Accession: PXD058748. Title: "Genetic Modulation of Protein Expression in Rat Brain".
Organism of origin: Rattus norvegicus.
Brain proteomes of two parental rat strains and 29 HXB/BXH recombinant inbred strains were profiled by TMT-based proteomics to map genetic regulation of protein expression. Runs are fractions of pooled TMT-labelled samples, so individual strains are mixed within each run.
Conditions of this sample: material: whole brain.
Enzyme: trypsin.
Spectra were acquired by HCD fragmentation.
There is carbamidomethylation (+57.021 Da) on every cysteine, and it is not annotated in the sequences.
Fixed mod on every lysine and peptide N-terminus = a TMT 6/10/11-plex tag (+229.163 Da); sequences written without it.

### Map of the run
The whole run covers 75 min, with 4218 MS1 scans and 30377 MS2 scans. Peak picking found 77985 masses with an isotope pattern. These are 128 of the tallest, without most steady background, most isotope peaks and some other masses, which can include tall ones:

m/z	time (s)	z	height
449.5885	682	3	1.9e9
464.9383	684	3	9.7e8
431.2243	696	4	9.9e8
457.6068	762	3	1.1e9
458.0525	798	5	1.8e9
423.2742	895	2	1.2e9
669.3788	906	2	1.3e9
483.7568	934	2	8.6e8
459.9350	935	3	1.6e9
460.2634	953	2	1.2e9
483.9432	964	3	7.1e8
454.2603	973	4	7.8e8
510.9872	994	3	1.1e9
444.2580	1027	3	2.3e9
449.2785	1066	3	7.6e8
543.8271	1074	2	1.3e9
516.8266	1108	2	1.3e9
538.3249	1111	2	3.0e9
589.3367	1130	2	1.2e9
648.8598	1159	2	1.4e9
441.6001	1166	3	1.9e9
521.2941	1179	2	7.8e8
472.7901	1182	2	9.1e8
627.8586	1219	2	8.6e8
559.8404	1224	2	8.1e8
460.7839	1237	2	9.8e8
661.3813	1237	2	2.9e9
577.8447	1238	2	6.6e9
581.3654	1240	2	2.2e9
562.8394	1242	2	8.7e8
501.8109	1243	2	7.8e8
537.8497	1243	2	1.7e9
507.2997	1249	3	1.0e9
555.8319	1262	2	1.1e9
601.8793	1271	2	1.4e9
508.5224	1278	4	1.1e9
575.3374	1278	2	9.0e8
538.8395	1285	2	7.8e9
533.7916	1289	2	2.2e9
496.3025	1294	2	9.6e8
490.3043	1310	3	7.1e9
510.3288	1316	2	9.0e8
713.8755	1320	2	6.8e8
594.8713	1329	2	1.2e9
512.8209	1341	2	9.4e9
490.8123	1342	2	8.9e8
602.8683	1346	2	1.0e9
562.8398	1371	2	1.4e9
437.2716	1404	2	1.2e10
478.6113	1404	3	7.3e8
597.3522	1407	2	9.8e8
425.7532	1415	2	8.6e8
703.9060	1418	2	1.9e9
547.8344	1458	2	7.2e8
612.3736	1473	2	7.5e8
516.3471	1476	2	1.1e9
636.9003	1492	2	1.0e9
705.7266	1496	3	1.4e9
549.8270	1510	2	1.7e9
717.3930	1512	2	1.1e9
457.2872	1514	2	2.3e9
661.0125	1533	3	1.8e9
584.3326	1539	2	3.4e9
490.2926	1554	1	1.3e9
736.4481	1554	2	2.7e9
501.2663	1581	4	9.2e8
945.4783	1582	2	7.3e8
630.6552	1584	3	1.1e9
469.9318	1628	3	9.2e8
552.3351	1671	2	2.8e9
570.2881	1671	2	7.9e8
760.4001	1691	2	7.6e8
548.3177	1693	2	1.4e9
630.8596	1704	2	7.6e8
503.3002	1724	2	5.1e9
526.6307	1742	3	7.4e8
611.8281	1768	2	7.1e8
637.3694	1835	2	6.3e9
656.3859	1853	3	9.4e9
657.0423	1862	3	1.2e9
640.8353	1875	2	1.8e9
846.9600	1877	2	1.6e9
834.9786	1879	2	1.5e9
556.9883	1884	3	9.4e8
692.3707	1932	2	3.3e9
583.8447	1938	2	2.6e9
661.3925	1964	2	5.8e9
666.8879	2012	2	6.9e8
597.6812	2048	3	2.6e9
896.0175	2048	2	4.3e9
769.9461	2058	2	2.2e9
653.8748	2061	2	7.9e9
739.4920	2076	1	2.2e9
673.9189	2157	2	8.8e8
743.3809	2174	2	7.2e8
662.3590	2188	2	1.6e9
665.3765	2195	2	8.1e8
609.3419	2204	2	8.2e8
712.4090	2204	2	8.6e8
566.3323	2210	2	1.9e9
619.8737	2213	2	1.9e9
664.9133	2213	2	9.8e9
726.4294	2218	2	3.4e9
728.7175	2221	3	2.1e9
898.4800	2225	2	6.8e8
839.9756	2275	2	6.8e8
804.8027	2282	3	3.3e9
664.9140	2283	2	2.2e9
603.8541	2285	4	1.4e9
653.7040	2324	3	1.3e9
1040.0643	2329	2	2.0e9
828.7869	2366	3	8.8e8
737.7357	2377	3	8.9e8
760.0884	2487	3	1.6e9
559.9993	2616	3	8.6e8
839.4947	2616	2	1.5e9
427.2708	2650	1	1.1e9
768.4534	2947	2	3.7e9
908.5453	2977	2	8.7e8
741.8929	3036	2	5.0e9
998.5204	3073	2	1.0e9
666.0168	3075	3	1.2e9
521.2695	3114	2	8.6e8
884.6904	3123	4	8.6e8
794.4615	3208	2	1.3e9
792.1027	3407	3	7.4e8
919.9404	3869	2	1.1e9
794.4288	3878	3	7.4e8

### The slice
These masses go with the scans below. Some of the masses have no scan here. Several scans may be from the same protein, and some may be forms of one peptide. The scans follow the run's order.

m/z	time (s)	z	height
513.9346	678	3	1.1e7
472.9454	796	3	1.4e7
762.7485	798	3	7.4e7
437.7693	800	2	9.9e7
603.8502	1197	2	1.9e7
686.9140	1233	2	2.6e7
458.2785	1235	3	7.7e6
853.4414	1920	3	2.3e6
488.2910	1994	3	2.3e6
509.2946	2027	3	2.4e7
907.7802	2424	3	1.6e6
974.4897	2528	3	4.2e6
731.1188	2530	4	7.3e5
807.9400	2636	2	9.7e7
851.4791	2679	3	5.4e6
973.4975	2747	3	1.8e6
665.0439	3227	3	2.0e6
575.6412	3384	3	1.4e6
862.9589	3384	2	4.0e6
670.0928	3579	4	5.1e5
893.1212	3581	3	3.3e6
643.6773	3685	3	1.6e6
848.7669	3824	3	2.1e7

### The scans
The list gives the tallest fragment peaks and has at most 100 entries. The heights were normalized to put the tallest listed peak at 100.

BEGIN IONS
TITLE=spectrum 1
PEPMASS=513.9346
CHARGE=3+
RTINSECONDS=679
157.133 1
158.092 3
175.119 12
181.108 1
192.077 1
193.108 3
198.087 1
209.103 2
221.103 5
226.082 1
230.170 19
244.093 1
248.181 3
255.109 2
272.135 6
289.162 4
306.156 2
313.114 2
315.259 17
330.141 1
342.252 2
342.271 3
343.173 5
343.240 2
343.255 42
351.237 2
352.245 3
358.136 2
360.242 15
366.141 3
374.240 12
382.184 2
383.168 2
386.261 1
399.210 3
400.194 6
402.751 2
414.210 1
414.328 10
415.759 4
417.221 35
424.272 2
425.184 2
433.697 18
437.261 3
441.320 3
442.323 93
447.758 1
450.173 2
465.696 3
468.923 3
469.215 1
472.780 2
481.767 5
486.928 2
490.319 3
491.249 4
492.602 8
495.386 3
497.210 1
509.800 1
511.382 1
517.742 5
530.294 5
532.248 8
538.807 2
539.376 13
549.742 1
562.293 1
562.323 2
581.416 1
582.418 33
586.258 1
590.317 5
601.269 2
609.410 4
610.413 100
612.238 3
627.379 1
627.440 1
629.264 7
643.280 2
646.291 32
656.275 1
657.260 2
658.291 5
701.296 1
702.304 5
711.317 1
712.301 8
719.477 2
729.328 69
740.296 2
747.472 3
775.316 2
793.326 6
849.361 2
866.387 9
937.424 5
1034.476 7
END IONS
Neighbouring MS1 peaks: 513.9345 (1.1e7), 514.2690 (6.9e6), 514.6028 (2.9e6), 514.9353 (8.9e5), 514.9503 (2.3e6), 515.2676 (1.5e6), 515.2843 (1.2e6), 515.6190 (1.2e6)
Suggested sequence: IVPAHM[Oxidation]NDQNR, probability 0.99
Source protein: Mannosyltransferase (Alg9, A0ABK0LJG1)
Peak assignments: 610.413 -> b(4); 442.323 -> b(2); 729.328 -> y(6)-CH4SO; 343.255 -> b(1); 417.221 -> y(3); 582.418 -> a(4); 646.291 -> y(5); 230.170 -> whole tag; 433.697 -> y(7)-CH4SO 2+; 315.259 -> a(1); 539.376 -> b(3); 374.240 -> b(5) 2+; 175.119 -> y(1); 414.328 -> a(2); 866.387 -> y(7)-CH4SO; 492.602 -> precursor-CH4SO 3+; 532.248 -> y(4); 629.264 -> y(5)-NH3; 1034.476 -> y(9)-CH4SO; 400.194 -> y(3)-NH3; 793.326 -> y(6); 272.135 -> y(2)-NH3; 937.424 -> y(8)-CH4SO; 517.742 -> y(9)-CH4SO 2+; 289.162 -> y(2); 158.092 -> y(1)-NH3; 399.210 -> y(3)-H2O; 465.696 -> y(7) 2+; 747.472 -> b(5); 719.477 -> a(5); 209.103 -> internal AH; 775.316 -> y(6)-H2O; 306.156 -> internal PAH; 358.136 -> internal NDQ; 244.093 -> internal DQ; 511.382 -> a(3); 549.742 -> y(9) 2+; 181.108 -> internal AH-CO; 562.293 -> b(8) 2+; 447.758 -> b(6) 2+

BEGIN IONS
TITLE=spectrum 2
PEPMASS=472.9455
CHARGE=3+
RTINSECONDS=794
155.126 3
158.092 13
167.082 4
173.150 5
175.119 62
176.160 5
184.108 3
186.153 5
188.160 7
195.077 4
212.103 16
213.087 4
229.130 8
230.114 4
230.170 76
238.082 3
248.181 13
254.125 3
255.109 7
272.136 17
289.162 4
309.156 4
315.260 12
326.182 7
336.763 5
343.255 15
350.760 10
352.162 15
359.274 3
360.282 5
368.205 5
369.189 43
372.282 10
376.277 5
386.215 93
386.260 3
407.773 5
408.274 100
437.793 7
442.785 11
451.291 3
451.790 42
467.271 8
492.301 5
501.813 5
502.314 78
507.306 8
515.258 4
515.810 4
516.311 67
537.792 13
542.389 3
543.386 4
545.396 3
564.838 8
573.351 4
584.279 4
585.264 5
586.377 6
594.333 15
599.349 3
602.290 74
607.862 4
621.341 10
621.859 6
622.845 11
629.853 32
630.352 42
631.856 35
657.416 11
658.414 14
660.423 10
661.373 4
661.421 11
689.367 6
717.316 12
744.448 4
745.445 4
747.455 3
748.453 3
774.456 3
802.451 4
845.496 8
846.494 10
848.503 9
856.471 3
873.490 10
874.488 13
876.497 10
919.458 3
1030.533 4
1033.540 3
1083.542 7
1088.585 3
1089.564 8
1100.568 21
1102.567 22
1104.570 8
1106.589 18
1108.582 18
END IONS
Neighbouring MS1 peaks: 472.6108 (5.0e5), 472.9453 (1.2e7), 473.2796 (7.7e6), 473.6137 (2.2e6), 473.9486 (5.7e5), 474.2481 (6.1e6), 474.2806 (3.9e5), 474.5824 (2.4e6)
Suggested sequence: LKDSEPNR, probability 0.99
Source protein: threonine--tRNA ligase (Tars3, A0A8I6AAW1)
Peak assignments: 408.274 -> b(3) 2+; 386.215 -> y(3); 230.170 -> whole tag; 602.290 -> y(5); 516.311 -> b(5) 2+; 175.119 -> y(1); 369.189 -> y(3)-NH3; 451.790 -> b(4) 2+; 272.136 -> y(2)-NH3; 212.103 -> internal PN; 343.255 -> b(1); 158.092 -> y(1)-NH3; 537.792 -> y(7) 2+; 717.316 -> y(6); 315.260 -> a(1); 442.785 -> b(4)-H2O 2+; 350.760 -> b(2) 2+; 507.306 -> b(5)-H2O 2+; 467.271 -> precursor-NH3 3+; 564.838 -> b(6) 2+; 621.859 -> b(7) 2+; 689.367 -> internal KDSE; 368.205 -> y(3)-H2O; 585.264 -> y(5)-NH3; 515.258 -> y(4); 584.279 -> y(5)-H2O; 289.162 -> y(2); 184.108 -> internal PN-CO

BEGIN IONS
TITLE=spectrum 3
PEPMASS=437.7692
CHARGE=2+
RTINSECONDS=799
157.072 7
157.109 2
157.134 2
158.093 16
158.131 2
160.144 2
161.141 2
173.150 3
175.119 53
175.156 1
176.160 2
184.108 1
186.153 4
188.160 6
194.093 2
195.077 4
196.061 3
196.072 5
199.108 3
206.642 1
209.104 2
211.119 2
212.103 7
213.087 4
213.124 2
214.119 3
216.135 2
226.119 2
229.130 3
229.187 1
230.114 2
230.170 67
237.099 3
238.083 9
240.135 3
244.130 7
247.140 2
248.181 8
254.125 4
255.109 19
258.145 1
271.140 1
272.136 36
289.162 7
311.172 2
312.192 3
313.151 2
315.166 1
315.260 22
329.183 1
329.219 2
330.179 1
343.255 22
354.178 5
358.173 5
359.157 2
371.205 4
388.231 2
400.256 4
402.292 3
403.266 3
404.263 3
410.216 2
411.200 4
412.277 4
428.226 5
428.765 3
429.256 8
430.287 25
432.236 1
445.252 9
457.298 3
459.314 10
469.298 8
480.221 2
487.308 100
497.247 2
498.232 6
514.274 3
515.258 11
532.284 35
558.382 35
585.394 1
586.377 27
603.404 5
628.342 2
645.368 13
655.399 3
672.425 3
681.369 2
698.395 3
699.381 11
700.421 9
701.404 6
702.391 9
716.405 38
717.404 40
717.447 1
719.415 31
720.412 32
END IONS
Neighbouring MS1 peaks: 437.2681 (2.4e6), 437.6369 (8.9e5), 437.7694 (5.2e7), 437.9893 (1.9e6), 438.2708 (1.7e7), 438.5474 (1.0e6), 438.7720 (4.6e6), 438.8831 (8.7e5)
Suggested sequence: unassigned

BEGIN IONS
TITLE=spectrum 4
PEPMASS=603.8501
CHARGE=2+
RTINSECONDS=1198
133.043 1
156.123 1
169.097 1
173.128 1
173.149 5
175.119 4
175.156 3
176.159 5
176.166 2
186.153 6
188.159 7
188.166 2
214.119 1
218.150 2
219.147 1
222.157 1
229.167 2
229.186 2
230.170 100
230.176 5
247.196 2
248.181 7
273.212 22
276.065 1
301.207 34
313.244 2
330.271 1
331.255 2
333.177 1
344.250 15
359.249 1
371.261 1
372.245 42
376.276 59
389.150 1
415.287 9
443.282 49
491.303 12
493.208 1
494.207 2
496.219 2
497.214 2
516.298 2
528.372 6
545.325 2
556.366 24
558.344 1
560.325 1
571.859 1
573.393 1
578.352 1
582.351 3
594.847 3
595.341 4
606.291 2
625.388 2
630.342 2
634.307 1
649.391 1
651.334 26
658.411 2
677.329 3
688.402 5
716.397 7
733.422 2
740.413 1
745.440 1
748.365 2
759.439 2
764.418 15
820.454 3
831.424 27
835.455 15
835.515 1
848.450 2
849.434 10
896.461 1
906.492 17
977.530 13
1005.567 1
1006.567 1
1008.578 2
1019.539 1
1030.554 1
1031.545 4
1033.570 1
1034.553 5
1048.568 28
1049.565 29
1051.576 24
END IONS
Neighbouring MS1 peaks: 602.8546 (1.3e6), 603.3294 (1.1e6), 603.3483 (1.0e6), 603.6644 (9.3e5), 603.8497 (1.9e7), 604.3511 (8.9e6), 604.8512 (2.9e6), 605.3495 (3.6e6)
Suggested sequence: AAALCDK, probability 0.99
Source protein: Serine/threonine-protein phosphatase 2A 55 kDa regulatory subunit B gamma isoform (Ppp2r2c, P97888)
Peak assignments: 230.170 -> whole tag; 376.276 -> y(1); 443.282 -> b(3); 372.245 -> b(2); 301.207 -> b(1); 831.424 -> b(6); 651.334 -> y(3); 556.366 -> b(4); 273.212 -> a(1); 906.492 -> y(6); 764.418 -> y(4); 835.455 -> y(5); 344.250 -> a(2); 491.303 -> y(2); 415.287 -> a(3); 716.397 -> b(5); 528.372 -> a(4); 688.402 -> a(5); 595.341 -> precursor-NH3 2+; 594.847 -> precursor-H2O 2+; 276.065 -> internal CD; 133.043 -> imm C(cam); 634.307 -> y(3)-NH3; 389.150 -> internal LCD; 359.249 -> y(1)-NH3

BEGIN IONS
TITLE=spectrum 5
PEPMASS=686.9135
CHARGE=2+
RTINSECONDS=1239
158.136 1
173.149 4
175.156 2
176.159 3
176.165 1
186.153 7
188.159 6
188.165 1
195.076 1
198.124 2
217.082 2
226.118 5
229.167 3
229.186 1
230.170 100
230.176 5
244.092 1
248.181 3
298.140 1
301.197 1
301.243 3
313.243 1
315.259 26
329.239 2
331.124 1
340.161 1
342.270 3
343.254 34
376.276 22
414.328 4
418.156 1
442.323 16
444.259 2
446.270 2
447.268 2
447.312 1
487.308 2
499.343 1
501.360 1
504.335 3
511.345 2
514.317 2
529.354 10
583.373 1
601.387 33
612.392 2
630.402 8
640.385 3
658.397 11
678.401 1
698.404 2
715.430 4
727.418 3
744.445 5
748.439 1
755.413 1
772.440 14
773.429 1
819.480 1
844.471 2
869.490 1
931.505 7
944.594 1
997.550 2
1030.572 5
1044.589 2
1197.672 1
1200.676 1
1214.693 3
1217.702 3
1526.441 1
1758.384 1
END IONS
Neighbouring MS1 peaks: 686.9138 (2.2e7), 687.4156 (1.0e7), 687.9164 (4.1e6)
Suggested sequence: IVSENPQK, probability 0.99
Source protein: Acyl-CoA synthetase family member 3 (Acsf3, D3ZUX7)
Peak assignments: 230.170 -> whole tag; 343.254 -> b(1); 601.387 -> y(3); 315.259 -> a(1); 376.276 -> y(1); 442.323 -> b(2); 772.440 -> b(5); 658.397 -> b(4); 529.354 -> b(3); 630.402 -> a(4); 931.505 -> y(6); 744.445 -> a(5); 1030.572 -> y(7); 226.118 -> internal PQ; 715.430 -> y(4); 414.328 -> a(2); 504.335 -> y(2); 640.385 -> b(4)-H2O; 511.345 -> b(3)-H2O; 487.308 -> y(2)-NH3; 698.404 -> y(4)-NH3; 997.550 -> b(7); 844.471 -> y(5); 198.124 -> internal PQ-CO; 217.082 -> internal SE; 501.360 -> a(3); 869.490 -> b(6); 340.161 -> internal NPQ; 678.401 -> precursor-NH3 2+; 331.124 -> internal SEN; 583.373 -> y(3)-H2O; 755.413 -> b(5)-NH3; 244.092 -> internal EN

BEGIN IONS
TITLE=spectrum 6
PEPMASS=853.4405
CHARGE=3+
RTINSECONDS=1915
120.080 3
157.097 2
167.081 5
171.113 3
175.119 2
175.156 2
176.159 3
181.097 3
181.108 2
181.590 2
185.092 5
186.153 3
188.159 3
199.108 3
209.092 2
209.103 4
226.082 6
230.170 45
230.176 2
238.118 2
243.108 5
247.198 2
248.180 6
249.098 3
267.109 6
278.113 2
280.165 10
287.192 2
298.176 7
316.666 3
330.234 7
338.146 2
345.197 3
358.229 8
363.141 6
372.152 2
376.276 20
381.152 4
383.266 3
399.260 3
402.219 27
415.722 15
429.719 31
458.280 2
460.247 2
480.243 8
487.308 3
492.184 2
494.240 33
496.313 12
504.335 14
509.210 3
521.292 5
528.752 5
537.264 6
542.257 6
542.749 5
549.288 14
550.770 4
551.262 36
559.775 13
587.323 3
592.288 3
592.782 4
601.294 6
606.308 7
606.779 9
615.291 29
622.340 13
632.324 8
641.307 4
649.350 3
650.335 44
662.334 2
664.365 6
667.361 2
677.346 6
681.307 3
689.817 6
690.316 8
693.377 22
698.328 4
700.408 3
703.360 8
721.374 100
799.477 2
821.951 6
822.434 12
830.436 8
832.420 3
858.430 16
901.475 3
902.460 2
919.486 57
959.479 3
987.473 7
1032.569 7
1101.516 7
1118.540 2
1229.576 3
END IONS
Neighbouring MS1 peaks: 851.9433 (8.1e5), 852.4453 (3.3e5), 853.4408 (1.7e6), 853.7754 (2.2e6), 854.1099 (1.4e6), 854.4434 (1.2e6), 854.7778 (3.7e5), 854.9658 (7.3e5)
Suggested sequence: GDFTAHENQPSLLPTGCQK, probability 0.99
Source protein: Torsin-1A-interacting protein 1 (Tor1aip1, Q5PQX1)
Peak assignments: 721.374 -> b(5); 919.486 -> y(6); 230.170 -> whole tag; 650.335 -> b(4); 551.262 -> b(8) 2+; 494.240 -> b(7) 2+; 429.719 -> b(6) 2+; 615.291 -> b(9) 2+; 402.219 -> b(2); 693.377 -> a(5); 376.276 -> y(1); 858.430 -> b(6); 549.288 -> b(3); 504.335 -> y(2); 622.340 -> a(4); 822.434 -> y(5); 280.165 -> internal PSL-H2O; 606.779 -> b(9)-NH3 2+; 703.360 -> b(5)-H2O; 830.436 -> a(6); 632.324 -> b(4)-H2O; 298.176 -> internal PSL; 987.473 -> b(7); 1032.569 -> y(7); 1101.516 -> b(8); 267.109 -> internal HE; 542.257 -> b(8)-H2O 2+; 664.365 -> y(3); 363.141 -> internal HEN-H2O; 167.081 -> internal PS-H2O; 542.749 -> b(8)-NH3 2+; 521.292 -> a(3); 243.108 -> internal NQ; 185.092 -> internal PS; 698.328 -> b(11)-H2O 2+; 381.152 -> internal HEN; 209.103 -> internal AH; 199.108 -> internal PT; 1229.576 -> b(9); 901.475 -> y(6)-H2O; 249.098 -> internal HE-H2O; 487.308 -> y(2)-NH3; 959.479 -> a(7); 171.113 -> internal PT-CO; 509.210 -> internal HENQ; 181.097 -> internal PT-H2O; 120.080 -> imm F; 287.192 -> b(1); 460.247 -> y(6) 2+; 338.146 -> internal AHE; 902.460 -> y(6)-NH3; 157.097 -> internal PS-CO; 181.108 -> internal AH-CO; 372.152 -> internal ENQ

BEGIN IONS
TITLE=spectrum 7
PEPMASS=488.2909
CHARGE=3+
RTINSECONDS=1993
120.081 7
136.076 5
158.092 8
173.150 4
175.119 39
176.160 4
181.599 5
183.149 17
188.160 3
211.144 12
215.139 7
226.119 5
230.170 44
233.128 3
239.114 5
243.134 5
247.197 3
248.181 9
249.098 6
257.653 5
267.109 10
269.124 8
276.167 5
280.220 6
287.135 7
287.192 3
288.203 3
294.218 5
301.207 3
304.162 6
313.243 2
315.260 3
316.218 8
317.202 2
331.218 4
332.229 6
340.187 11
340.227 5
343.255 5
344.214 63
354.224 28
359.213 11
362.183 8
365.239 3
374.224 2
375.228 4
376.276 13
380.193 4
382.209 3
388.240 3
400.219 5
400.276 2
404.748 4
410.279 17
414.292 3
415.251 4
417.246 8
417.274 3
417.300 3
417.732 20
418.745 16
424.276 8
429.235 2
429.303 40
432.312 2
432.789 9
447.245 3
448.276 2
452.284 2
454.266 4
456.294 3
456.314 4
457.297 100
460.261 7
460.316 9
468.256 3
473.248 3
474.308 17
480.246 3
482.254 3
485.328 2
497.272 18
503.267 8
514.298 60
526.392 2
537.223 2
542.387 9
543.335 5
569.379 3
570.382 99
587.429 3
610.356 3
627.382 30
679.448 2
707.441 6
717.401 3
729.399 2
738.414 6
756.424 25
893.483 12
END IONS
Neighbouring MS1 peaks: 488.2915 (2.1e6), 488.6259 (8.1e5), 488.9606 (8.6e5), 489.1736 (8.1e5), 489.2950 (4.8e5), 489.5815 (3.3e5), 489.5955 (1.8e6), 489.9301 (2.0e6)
Suggested sequence: NIIHELPLER, probability 0.99
Source protein: protein-serine/threonine phosphatase (Ssh2, A0ABK0L091)
Peak assignments: 457.297 -> b(2); 570.382 -> b(3); 344.214 -> b(1); 514.298 -> y(4); 230.170 -> whole tag; 429.303 -> a(2); 175.119 -> y(1); 627.382 -> y(5); 354.224 -> b(4) 2+; 756.424 -> y(6); 497.272 -> y(4)-NH3; 183.149 -> internal LP-CO; 418.745 -> b(5) 2+; 211.144 -> internal LP; 893.483 -> y(7); 340.187 -> internal ELP; 267.109 -> internal HE; 542.387 -> a(3); 158.092 -> y(1)-NH3; 316.218 -> a(1); 417.246 -> y(3); 362.183 -> internal IHE-H2O; 287.135 -> y(2)-NH3; 215.139 -> internal EL-CO; 304.162 -> y(2); 707.441 -> b(4); 249.098 -> internal HE-H2O; 738.414 -> y(6)-H2O; 400.219 -> y(3)-NH3; 239.114 -> internal HE-CO; 243.134 -> internal EL; 257.653 -> y(4) 2+; 380.193 -> internal IHE; 610.356 -> y(5)-NH3; 447.245 -> y(7) 2+; 679.448 -> a(4)

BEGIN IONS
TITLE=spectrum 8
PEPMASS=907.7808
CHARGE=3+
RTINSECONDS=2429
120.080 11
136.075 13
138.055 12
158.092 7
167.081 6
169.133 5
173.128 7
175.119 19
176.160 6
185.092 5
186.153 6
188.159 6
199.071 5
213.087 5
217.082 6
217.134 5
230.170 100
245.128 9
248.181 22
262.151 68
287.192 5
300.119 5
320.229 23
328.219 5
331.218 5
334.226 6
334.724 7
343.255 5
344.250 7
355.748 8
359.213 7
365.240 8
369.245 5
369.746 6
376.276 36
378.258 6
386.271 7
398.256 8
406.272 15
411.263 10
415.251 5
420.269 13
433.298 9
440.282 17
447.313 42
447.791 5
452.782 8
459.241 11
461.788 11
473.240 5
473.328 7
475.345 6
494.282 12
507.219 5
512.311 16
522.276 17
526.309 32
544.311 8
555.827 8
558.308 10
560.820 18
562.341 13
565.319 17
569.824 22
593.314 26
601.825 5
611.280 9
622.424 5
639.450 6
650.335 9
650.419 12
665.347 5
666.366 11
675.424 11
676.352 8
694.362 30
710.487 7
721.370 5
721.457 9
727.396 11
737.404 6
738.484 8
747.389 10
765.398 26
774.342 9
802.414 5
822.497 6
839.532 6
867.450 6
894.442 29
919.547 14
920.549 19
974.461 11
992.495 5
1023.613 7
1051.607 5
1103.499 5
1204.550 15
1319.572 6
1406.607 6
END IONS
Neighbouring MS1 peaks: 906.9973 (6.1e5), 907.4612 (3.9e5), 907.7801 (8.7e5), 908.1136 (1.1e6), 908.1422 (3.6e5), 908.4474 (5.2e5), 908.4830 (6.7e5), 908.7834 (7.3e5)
Suggested sequence: RAPLATM[Oxidation]ESLSDTESLYSFDSR, probability 0.99
Source protein: Diacylglycerol lipase-alpha (Dagla, Q5YLM1)
Peak assignments: 230.170 -> whole tag; 262.151 -> y(2); 593.314 -> b(9)-NH3 2+; 175.119 -> y(1); 440.282 -> b(2)-NH3; 1204.550 -> y(10); 136.075 -> imm Y; 420.269 -> b(6) 2+; 650.419 -> b(4)-NH3; 120.080 -> imm F; 974.461 -> y(8); 558.308 -> b(8) 2+; 411.263 -> b(6)-H2O 2+; 611.280 -> y(5); 245.128 -> y(2)-NH3; 774.342 -> y(6); 721.457 -> b(5)-NH3; 738.484 -> b(5); 386.271 -> b(1); 158.092 -> y(1)-NH3; 710.487 -> a(5); 369.746 -> b(5) 2+; 1319.572 -> y(11); 1406.607 -> y(12); 334.226 -> b(4) 2+; 822.497 -> b(6)-NH3; 839.532 -> b(6); 1051.607 -> b(8)-CH4SO; 1103.499 -> y(9); 507.219 -> y(4)-NH3; 601.825 -> b(9) 2+

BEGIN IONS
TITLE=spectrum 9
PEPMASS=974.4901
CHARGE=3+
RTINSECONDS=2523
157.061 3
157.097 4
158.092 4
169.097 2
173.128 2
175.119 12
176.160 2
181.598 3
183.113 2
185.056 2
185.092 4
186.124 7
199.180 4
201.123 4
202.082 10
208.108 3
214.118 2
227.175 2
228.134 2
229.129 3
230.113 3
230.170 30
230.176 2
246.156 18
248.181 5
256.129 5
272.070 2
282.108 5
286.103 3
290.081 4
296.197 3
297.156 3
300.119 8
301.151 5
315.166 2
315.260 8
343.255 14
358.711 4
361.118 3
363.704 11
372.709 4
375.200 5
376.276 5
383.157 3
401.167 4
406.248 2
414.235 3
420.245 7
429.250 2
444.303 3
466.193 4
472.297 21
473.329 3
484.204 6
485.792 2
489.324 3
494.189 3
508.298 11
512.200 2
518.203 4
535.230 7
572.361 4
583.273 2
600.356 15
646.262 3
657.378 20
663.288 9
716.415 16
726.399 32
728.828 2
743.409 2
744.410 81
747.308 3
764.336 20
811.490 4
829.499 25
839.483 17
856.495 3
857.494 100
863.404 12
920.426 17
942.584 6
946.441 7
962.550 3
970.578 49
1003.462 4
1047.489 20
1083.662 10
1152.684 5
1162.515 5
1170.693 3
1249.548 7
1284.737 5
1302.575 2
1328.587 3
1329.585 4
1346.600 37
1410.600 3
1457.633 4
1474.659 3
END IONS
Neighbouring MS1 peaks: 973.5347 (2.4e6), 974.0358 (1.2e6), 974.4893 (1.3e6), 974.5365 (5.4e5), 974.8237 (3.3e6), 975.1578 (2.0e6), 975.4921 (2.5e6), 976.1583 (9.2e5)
Suggested sequence: IEQGSLILSNVQPSDTM[Oxidation]VTQCEAR, probability 0.99
Source protein: Neural cell adhesion molecule L1 (L1cam, Q05695)
Peak assignments: 857.494 -> b(6); 744.410 -> b(5); 970.578 -> b(7); 1346.600 -> y(12)-CH4SO; 726.399 -> b(5)-H2O; 230.170 -> whole tag; 829.499 -> a(6); 472.297 -> b(2); 657.378 -> b(4); 1047.489 -> y(9)-CH4SO; 764.336 -> y(6); 246.156 -> y(2); 839.483 -> b(6)-H2O; 716.415 -> a(5); 600.356 -> b(3); 343.255 -> b(1); 175.119 -> y(1); 863.404 -> y(7); 1083.662 -> b(8); 202.082 -> internal SN; 663.288 -> y(5); 315.260 -> a(1); 300.119 -> internal PSD; 535.230 -> y(4); 186.124 -> internal NV-CO; 1249.548 -> y(11)-CH4SO; 946.441 -> y(8)-CH4SO; 942.584 -> a(7); 1162.515 -> y(10)-CH4SO; 301.151 -> internal SNV; 1152.684 -> b(9)-H2O; 1284.737 -> b(10); 375.200 -> y(3); 282.108 -> internal PSD-H2O; 572.361 -> a(3); 401.167 -> internal PSDT; 199.180 -> internal LI-CO; 518.203 -> y(4)-NH3; 157.097 -> internal PS-CO; 158.092 -> y(1)-NH3; 290.081 -> internal CE; 185.092 -> internal PS; 201.123 -> internal SL; 230.113 -> internal TQ; 1170.693 -> b(9); 444.303 -> a(2); 1410.600 -> y(12); 414.235 -> internal LSNV; 1474.659 -> y(13)-CH4SO; 361.118 -> internal CEA; 646.262 -> y(5)-NH3; 229.129 -> y(2)-NH3; 297.156 -> internal LSN-H2O; 747.308 -> y(6)-NH3; 227.175 -> internal LI; 173.128 -> internal SL-CO; 228.134 -> internal VQ; 315.166 -> internal LSN; 183.113 -> internal SL-H2O; 214.118 -> internal NV; 272.070 -> internal CE-H2O

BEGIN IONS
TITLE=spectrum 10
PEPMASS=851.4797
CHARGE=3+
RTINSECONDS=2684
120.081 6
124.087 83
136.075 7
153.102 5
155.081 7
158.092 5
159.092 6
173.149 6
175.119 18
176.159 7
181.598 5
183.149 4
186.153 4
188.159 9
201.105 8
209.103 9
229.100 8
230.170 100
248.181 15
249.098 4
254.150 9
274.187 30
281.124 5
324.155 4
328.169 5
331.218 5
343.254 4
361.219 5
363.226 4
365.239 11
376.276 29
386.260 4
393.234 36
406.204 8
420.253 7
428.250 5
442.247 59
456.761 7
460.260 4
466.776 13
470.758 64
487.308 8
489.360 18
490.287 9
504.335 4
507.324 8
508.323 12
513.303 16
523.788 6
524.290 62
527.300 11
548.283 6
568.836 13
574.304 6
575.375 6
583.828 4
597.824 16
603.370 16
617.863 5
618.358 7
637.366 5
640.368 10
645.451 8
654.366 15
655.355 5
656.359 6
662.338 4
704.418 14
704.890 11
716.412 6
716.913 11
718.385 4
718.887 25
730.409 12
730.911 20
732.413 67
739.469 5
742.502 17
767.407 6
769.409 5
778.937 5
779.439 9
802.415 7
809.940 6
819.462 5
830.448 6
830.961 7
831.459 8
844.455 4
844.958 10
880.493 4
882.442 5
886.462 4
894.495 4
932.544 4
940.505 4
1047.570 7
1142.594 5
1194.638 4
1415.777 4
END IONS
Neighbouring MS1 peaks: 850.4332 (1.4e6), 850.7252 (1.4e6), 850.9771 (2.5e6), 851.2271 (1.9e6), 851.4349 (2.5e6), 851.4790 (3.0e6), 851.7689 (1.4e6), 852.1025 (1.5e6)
Suggested sequence: TEKDDFIELCTPGVIK, probability 0.99
Source protein: Glucocorticoid receptor (Nr3c1, P06536)
Peak assignments: 230.170 -> whole tag; 524.290 -> b(5) 2+; 442.247 -> b(2)-H2O; 376.276 -> y(1); 718.887 -> b(8) 2+; 489.360 -> y(2); 742.502 -> y(5); 597.824 -> b(6) 2+; 654.366 -> b(7) 2+; 466.776 -> b(4) 2+; 254.150 -> internal PGV; 645.451 -> y(4); 1047.570 -> b(5); 120.081 -> imm F; 331.218 -> b(1); 1194.638 -> b(6); 460.260 -> b(2); 932.544 -> b(4)

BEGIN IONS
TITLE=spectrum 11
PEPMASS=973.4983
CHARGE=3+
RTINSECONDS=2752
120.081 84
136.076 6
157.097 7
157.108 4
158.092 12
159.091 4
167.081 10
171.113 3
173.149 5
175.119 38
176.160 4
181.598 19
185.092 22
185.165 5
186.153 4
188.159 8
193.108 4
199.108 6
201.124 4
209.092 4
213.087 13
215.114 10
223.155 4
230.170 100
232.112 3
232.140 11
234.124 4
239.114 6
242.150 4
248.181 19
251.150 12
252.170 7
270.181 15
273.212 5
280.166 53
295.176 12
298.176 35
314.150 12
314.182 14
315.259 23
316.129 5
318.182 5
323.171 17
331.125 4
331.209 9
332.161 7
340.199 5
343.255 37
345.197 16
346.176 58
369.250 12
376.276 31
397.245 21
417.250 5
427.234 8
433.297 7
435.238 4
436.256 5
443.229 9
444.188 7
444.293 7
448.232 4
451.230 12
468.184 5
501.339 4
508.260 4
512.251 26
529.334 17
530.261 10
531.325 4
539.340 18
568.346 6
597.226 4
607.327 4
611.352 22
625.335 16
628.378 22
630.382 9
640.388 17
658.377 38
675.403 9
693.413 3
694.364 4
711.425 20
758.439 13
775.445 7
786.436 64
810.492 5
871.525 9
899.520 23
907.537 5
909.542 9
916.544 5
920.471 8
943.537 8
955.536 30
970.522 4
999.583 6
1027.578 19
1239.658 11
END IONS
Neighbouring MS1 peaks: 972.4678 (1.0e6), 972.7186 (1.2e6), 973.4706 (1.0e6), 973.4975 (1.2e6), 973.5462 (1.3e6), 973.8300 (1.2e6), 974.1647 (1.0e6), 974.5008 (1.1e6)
Suggested sequence: IWEQIQPDLHTNDECVATYK, probability 0.99
Source protein: Aminoacyl tRNA synthetase complex-interacting multifunctional protein 1 (Aimp1, Q4G079)
Peak assignments: 230.170 -> whole tag; 786.436 -> b(4); 658.377 -> b(3); 343.255 -> b(1); 376.276 -> y(1); 315.259 -> a(1); 899.520 -> b(5); 711.425 -> y(4); 1027.578 -> b(6); 539.340 -> y(2); 529.334 -> b(2); 640.388 -> y(3); 758.439 -> a(4); 1239.658 -> b(8); 871.525 -> a(5); 630.382 -> a(3); 444.188 -> internal WEQ; 999.583 -> a(6); 136.076 -> imm Y; 810.492 -> y(5); 468.184 -> internal HTND; 331.125 -> internal TND; 970.522 -> y(6); 501.339 -> a(2); 159.091 -> imm W; 693.413 -> y(4)-H2O

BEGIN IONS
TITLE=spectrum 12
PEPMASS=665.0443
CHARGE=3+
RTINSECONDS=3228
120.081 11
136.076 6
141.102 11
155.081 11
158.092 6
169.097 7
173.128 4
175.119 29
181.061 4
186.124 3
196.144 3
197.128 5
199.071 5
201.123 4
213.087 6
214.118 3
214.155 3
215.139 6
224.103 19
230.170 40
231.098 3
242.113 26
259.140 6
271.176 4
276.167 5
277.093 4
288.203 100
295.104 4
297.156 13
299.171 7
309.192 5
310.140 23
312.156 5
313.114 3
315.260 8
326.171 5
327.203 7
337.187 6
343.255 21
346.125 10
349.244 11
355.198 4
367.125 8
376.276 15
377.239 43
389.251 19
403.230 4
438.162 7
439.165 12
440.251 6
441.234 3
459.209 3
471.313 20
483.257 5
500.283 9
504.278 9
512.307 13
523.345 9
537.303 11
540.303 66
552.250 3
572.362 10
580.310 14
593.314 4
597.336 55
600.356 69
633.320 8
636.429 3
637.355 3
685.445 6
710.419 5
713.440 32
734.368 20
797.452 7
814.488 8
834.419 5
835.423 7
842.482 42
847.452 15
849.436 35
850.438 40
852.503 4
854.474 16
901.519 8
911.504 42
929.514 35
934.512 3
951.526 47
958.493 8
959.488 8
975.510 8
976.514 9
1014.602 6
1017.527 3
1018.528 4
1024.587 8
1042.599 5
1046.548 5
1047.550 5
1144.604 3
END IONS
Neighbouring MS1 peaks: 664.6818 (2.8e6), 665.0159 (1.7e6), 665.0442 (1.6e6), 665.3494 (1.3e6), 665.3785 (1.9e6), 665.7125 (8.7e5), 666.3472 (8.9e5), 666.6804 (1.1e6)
Suggested sequence: IQELESLPGSLPPDLR, probability 0.99
Source protein: SWI/SNF related, matrix associated, actin dependent regulator of chromatin, subfamily a, member 2 (Smarca2, E9PTG1)
Peak assignments: 288.203 -> y(2); 600.356 -> b(3); 597.336 -> y(5); 951.526 -> y(9); 911.504 -> b(6)-H2O; 842.482 -> b(5); 230.170 -> whole tag; 929.514 -> b(6); 713.440 -> b(4); 175.119 -> y(1); 242.113 -> internal PGS; 310.140 -> internal PPD; 343.255 -> b(1); 471.313 -> b(2); 224.103 -> internal PGS-H2O; 854.474 -> y(8); 580.310 -> y(5)-NH3; 155.081 -> internal PG; 572.362 -> a(3); 500.283 -> y(4); 1024.587 -> b(7)-H2O; 814.488 -> a(5); 315.260 -> a(1); 901.519 -> a(6); 299.171 -> y(5) 2+; 797.452 -> y(7); 158.092 -> y(1)-NH3; 685.445 -> a(4); 1014.602 -> a(7); 213.087 -> internal PD; 710.419 -> y(6); 326.171 -> internal PDL; 483.257 -> y(4)-NH3; 1042.599 -> b(7); 271.176 -> y(2)-NH3; 355.198 -> internal SLPG; 403.230 -> y(3); 201.123 -> internal SL; 173.128 -> internal SL-CO; 459.209 -> internal ELES

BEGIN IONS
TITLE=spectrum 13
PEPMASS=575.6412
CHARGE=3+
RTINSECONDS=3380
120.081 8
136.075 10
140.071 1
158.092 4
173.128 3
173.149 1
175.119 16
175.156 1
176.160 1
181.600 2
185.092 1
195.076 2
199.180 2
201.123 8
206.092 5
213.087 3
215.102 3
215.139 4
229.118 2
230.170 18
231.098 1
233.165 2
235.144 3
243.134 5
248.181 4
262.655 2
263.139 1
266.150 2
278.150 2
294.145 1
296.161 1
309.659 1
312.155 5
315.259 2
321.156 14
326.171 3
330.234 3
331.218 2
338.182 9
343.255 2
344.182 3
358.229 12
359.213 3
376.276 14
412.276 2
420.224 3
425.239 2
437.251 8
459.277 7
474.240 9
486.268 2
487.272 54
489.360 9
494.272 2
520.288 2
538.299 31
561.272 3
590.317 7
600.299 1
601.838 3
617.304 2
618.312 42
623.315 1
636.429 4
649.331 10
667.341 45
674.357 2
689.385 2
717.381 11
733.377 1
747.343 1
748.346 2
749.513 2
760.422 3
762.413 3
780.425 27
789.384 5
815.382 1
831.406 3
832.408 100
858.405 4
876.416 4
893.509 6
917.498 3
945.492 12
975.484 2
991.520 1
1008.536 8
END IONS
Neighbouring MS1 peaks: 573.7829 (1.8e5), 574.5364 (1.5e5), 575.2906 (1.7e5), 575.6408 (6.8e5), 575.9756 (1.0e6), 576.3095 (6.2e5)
Suggested sequence: QEMVDIIETVYR, probability 0.99
Source protein: N-terminal amino-acid N(alpha)-acetyltransferase NatA (Txnl4a, A0ABK0LCJ6)
Peak assignments: 832.408 -> b(5); 487.272 -> b(2); 667.341 -> y(5); 618.312 -> b(3); 538.299 -> y(4); 780.425 -> y(6); 230.170 -> whole tag; 175.119 -> y(1); 321.156 -> y(2)-NH3; 358.229 -> b(1); 945.492 -> b(6); 717.381 -> b(4); 136.075 -> imm Y; 649.331 -> y(5)-H2O; 338.182 -> y(2); 201.123 -> internal TV; 1008.536 -> y(8); 437.251 -> y(3); 590.317 -> a(3); 459.277 -> a(2); 893.509 -> y(7); 243.134 -> internal IE; 158.092 -> y(1)-NH3; 215.139 -> internal IE-CO; 173.128 -> internal TV-CO; 215.102 -> internal VD; 344.182 -> internal IET; 213.087 -> internal ET-H2O; 762.413 -> y(6)-H2O; 326.171 -> internal IET-H2O; 235.144 -> internal VY-CO; 330.234 -> a(1); 420.224 -> y(3)-NH3; 917.498 -> a(6); 520.288 -> y(4)-H2O; 689.385 -> a(4); 229.118 -> internal DI; 263.139 -> internal VY; 815.382 -> b(5)-NH3; 600.299 -> b(3)-H2O; 231.098 -> internal ET

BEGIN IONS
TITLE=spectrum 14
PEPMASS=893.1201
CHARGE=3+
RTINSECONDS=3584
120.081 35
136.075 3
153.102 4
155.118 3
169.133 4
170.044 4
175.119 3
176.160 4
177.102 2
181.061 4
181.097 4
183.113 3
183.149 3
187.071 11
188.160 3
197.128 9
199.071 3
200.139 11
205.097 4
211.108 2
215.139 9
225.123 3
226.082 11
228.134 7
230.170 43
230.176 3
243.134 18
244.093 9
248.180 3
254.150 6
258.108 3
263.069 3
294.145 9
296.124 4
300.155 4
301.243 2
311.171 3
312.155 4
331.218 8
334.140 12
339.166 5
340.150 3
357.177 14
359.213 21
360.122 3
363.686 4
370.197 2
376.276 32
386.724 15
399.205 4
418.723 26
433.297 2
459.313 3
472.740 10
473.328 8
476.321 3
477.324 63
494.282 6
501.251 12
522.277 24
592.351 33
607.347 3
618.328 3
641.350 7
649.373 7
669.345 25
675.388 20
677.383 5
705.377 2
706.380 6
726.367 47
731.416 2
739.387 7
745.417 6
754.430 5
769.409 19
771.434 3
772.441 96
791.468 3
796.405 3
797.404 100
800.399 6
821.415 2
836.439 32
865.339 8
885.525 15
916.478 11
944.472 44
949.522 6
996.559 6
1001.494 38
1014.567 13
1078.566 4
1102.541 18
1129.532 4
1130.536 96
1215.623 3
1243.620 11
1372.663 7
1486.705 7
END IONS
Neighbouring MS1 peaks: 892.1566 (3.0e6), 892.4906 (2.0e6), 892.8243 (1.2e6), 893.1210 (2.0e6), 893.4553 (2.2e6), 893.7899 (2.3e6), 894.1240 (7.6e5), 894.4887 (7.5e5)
Suggested sequence: EYFGAFGEIENIELPM[Oxidation]DTK, probability 0.99
Source protein: Heterogeneous nuclear ribonucleoprotein D-like (Hnrnpdl, Q3SWU3)
Peak assignments: 797.404 -> b(5); 1130.536 -> b(8); 772.441 -> y(5)-CH4SO; 477.324 -> y(2); 726.367 -> b(4); 944.472 -> b(6); 230.170 -> whole tag; 1001.494 -> b(7); 120.081 -> imm F; 592.351 -> y(3); 376.276 -> y(1); 836.439 -> y(5); 418.723 -> y(5) 2+; 669.345 -> b(3); 522.277 -> b(2); 359.213 -> b(1); 675.388 -> y(4)-CH4SO; 769.409 -> a(5); 1102.541 -> a(8); 243.134 -> internal EI; 386.724 -> y(5)-CH4SO 2+; 885.525 -> y(6)-CH4SO; 357.177 -> internal IEN; 1014.567 -> y(7)-CH4SO; 334.140 -> internal FGE; 200.139 -> internal NI-CO; 1243.620 -> b(9); 916.478 -> a(6); 187.071 -> internal GE; 226.082 -> internal EN-H2O; 244.093 -> internal EN; 215.139 -> internal EI-CO; 331.218 -> a(1); 739.387 -> y(4); 1486.705 -> b(11); 641.350 -> a(3); 228.134 -> internal NI; 1372.663 -> b(10); 494.282 -> a(2); 949.522 -> y(6); 339.166 -> internal IEN-H2O; 300.155 -> internal GEI; 205.097 -> internal FG; 1078.566 -> y(7); 263.069 -> internal M[Oxidation]D; 225.123 -> internal EI-H2O; 360.122 -> internal PM[Oxidation]D; 1215.623 -> a(9); 136.075 -> imm Y; 459.313 -> y(2)-H2O; 177.102 -> internal FG-CO; 370.197 -> y(4) 2+

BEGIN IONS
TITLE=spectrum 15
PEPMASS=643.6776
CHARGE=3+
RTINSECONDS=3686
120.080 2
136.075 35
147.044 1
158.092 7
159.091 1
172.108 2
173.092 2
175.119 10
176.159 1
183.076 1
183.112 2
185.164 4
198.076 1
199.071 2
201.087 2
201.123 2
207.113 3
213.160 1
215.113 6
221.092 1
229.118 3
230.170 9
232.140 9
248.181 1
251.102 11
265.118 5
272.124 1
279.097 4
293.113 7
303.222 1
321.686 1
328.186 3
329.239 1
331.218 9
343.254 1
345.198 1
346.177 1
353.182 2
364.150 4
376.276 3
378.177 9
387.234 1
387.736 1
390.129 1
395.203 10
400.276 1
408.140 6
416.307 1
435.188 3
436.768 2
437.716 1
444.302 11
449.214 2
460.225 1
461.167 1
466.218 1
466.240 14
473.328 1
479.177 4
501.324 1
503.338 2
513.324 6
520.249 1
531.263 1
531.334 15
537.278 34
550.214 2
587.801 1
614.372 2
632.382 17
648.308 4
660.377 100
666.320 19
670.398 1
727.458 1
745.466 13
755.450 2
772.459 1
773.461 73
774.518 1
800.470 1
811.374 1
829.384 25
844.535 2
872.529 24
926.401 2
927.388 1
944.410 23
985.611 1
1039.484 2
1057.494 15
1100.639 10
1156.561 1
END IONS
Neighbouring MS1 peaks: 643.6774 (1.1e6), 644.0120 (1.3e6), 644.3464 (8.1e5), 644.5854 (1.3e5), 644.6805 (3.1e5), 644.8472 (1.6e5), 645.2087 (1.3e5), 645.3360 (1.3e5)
Suggested sequence: TLSELVLDYEAAYGR, probability 0.99
Source protein: Similar to RIKEN cDNA G630009D10 gene (Predicted) (Vash1, A6JE62)
Peak assignments: 660.377 -> b(4); 773.461 -> b(5); 136.075 -> imm Y; 537.278 -> y(5); 829.384 -> y(7); 872.529 -> b(6); 944.410 -> y(8); 666.320 -> y(6); 632.382 -> a(4); 1057.494 -> y(9); 531.334 -> b(3); 466.240 -> y(4); 745.466 -> a(5); 251.102 -> internal DY-CO; 444.302 -> b(2); 175.119 -> y(1); 395.203 -> y(3); 1100.639 -> b(8); 378.177 -> y(3)-NH3; 331.218 -> b(1); 232.140 -> y(2); 230.170 -> whole tag; 293.113 -> internal YE; 158.092 -> y(1)-NH3; 215.113 -> y(2)-NH3; 408.140 -> internal DYE; 513.324 -> b(3)-H2O; 265.118 -> internal YE-CO; 364.150 -> internal YEA; 185.164 -> internal LV-CO; 648.308 -> y(6)-H2O; 479.177 -> internal DYEA; 279.097 -> internal DY; 229.118 -> internal LD; 435.188 -> internal YEAA; 328.186 -> internal VLD; 844.535 -> a(6); 201.087 -> internal EA; 173.092 -> internal EA-CO; 201.123 -> internal LS; 1039.484 -> y(9)-H2O; 926.401 -> y(8)-H2O; 755.450 -> b(5)-H2O; 449.214 -> y(4)-NH3; 183.112 -> internal LS-H2O; 503.338 -> a(3); 183.076 -> internal EA-H2O; 416.307 -> a(2); 272.124 -> internal EAA; 303.222 -> a(1); 520.249 -> y(5)-NH3; 221.092 -> internal YG; 213.160 -> internal LV; 1156.561 -> y(10); 390.129 -> internal DYE-H2O; 985.611 -> b(7); 927.388 -> y(8)-NH3; 811.374 -> y(7)-H2O

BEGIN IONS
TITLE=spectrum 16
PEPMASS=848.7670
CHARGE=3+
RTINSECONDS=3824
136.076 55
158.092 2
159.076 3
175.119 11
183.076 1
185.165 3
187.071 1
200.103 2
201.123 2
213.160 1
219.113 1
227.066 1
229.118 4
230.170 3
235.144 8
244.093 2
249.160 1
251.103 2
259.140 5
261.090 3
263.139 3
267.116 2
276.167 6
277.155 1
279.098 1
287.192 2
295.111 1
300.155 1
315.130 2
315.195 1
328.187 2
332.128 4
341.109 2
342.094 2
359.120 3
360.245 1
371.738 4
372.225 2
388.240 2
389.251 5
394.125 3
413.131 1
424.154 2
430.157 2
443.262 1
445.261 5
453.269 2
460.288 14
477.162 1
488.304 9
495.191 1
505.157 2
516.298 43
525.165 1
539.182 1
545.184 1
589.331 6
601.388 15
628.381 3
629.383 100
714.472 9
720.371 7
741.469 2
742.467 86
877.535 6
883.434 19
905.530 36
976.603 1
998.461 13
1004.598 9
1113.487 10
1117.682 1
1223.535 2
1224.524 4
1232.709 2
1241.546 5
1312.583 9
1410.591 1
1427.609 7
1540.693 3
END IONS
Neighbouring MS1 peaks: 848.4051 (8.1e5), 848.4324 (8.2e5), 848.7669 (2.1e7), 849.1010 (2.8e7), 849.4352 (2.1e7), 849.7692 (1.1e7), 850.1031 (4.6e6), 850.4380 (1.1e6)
Suggested sequence: GTGALIYVIDAQDDYMEALTR, probability 0.99
Source protein: Ras-related GTP-binding protein (Rragc, A0ABK0LH83)
Peak assignments: 629.383 -> b(5); 742.467 -> b(6); 136.076 -> imm Y; 516.298 -> b(4); 905.530 -> b(7); 883.434 -> y(7); 601.388 -> a(5); 460.288 -> y(4); 998.461 -> y(8); 175.119 -> y(1); 1113.487 -> y(9); 488.304 -> a(4); 714.472 -> a(6); 1004.598 -> b(8); 1312.583 -> y(11); 235.144 -> internal YV-CO; 1427.609 -> y(12); 720.371 -> y(6); 276.167 -> y(2); 877.535 -> a(7); 589.331 -> y(5); 445.261 -> b(3); 1241.546 -> y(10); 389.251 -> y(3); 259.140 -> y(2)-NH3; 1224.524 -> y(10)-NH3; 332.128 -> internal MEA; 229.118 -> internal ID; 261.090 -> internal ME; 263.139 -> internal YV; 359.120 -> internal QDD; 185.165 -> internal VI-CO; 230.170 -> whole tag; 1540.693 -> y(13); 394.125 -> internal DDY; 159.076 -> internal TG; 158.092 -> y(1)-NH3; 328.187 -> internal VID; 430.157 -> internal DAQD; 267.116 -> internal YM-CO; 388.240 -> b(2); 1232.709 -> b(10); 315.130 -> internal DAQ; 251.103 -> internal DY-CO; 1223.535 -> y(10)-H2O; 372.225 -> y(3)-NH3; 200.103 -> internal AQ; 244.093 -> internal QD; 201.123 -> internal ID-CO; 287.192 -> b(1); 424.154 -> internal YME; 443.262 -> y(4)-NH3; 976.603 -> a(8); 249.160 -> internal IY-CO; 1410.591 -> y(12)-NH3; 279.098 -> internal DY; 187.071 -> internal DA; 495.191 -> internal YMEA; 277.155 -> internal IY; 295.111 -> internal YM; 539.182 -> internal DYME; 1117.682 -> b(9); 360.245 -> a(2); 300.155 -> internal IDA; 525.165 -> internal DDYM; 213.160 -> internal VI

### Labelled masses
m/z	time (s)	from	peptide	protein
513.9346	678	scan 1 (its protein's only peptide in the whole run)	IVPAHM[Oxidation]NDQNR	Alg9 (rests on one peptide)
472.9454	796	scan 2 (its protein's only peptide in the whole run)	LKDSEPNR	Tars3 (rests on one peptide)
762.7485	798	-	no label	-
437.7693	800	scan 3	no label	-
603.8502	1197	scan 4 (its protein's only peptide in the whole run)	AAALCDK	Ppp2r2c (rests on one peptide)
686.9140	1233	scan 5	IVSENPQK	Acsf3
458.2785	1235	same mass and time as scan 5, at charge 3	IVSENPQK	Acsf3
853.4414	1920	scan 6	GDFTAHENQPSLLPTGCQK	Tor1aip1
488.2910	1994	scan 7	NIIHELPLER	Ssh2
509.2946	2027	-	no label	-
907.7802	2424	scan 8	RAPLATM[Oxidation]ESLSDTESLYSFDSR	Dagla
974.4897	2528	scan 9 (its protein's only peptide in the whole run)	IEQGSLILSNVQPSDTM[Oxidation]VTQCEAR	L1cam (rests on one peptide)
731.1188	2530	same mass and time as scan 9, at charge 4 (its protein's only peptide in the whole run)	IEQGSLILSNVQPSDTM[Oxidation]VTQCEAR	L1cam (rests on one peptide)
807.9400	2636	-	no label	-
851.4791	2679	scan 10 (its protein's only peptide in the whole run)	TEKDDFIELCTPGVIK	Nr3c1 (rests on one peptide)
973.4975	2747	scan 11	IWEQIQPDLHTNDECVATYK	Aimp1
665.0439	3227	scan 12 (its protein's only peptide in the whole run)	IQELESLPGSLPPDLR	Smarca2 (rests on one peptide)
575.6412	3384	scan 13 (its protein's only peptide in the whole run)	QEMVDIIETVYR	Txnl4a (rests on one peptide)
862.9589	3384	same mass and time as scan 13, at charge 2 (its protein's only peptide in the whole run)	QEMVDIIETVYR	Txnl4a (rests on one peptide)
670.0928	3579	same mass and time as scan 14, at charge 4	EYFGAFGEIENIELPM[Oxidation]DTK	Hnrnpdl
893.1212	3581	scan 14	EYFGAFGEIENIELPM[Oxidation]DTK	Hnrnpdl
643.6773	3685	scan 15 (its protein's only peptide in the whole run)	TLSELVLDYEAAYGR	Vash1 (rests on one peptide)
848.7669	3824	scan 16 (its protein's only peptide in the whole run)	GTGALIYVIDAQDDYMEALTR	Rragc (rests on one peptide)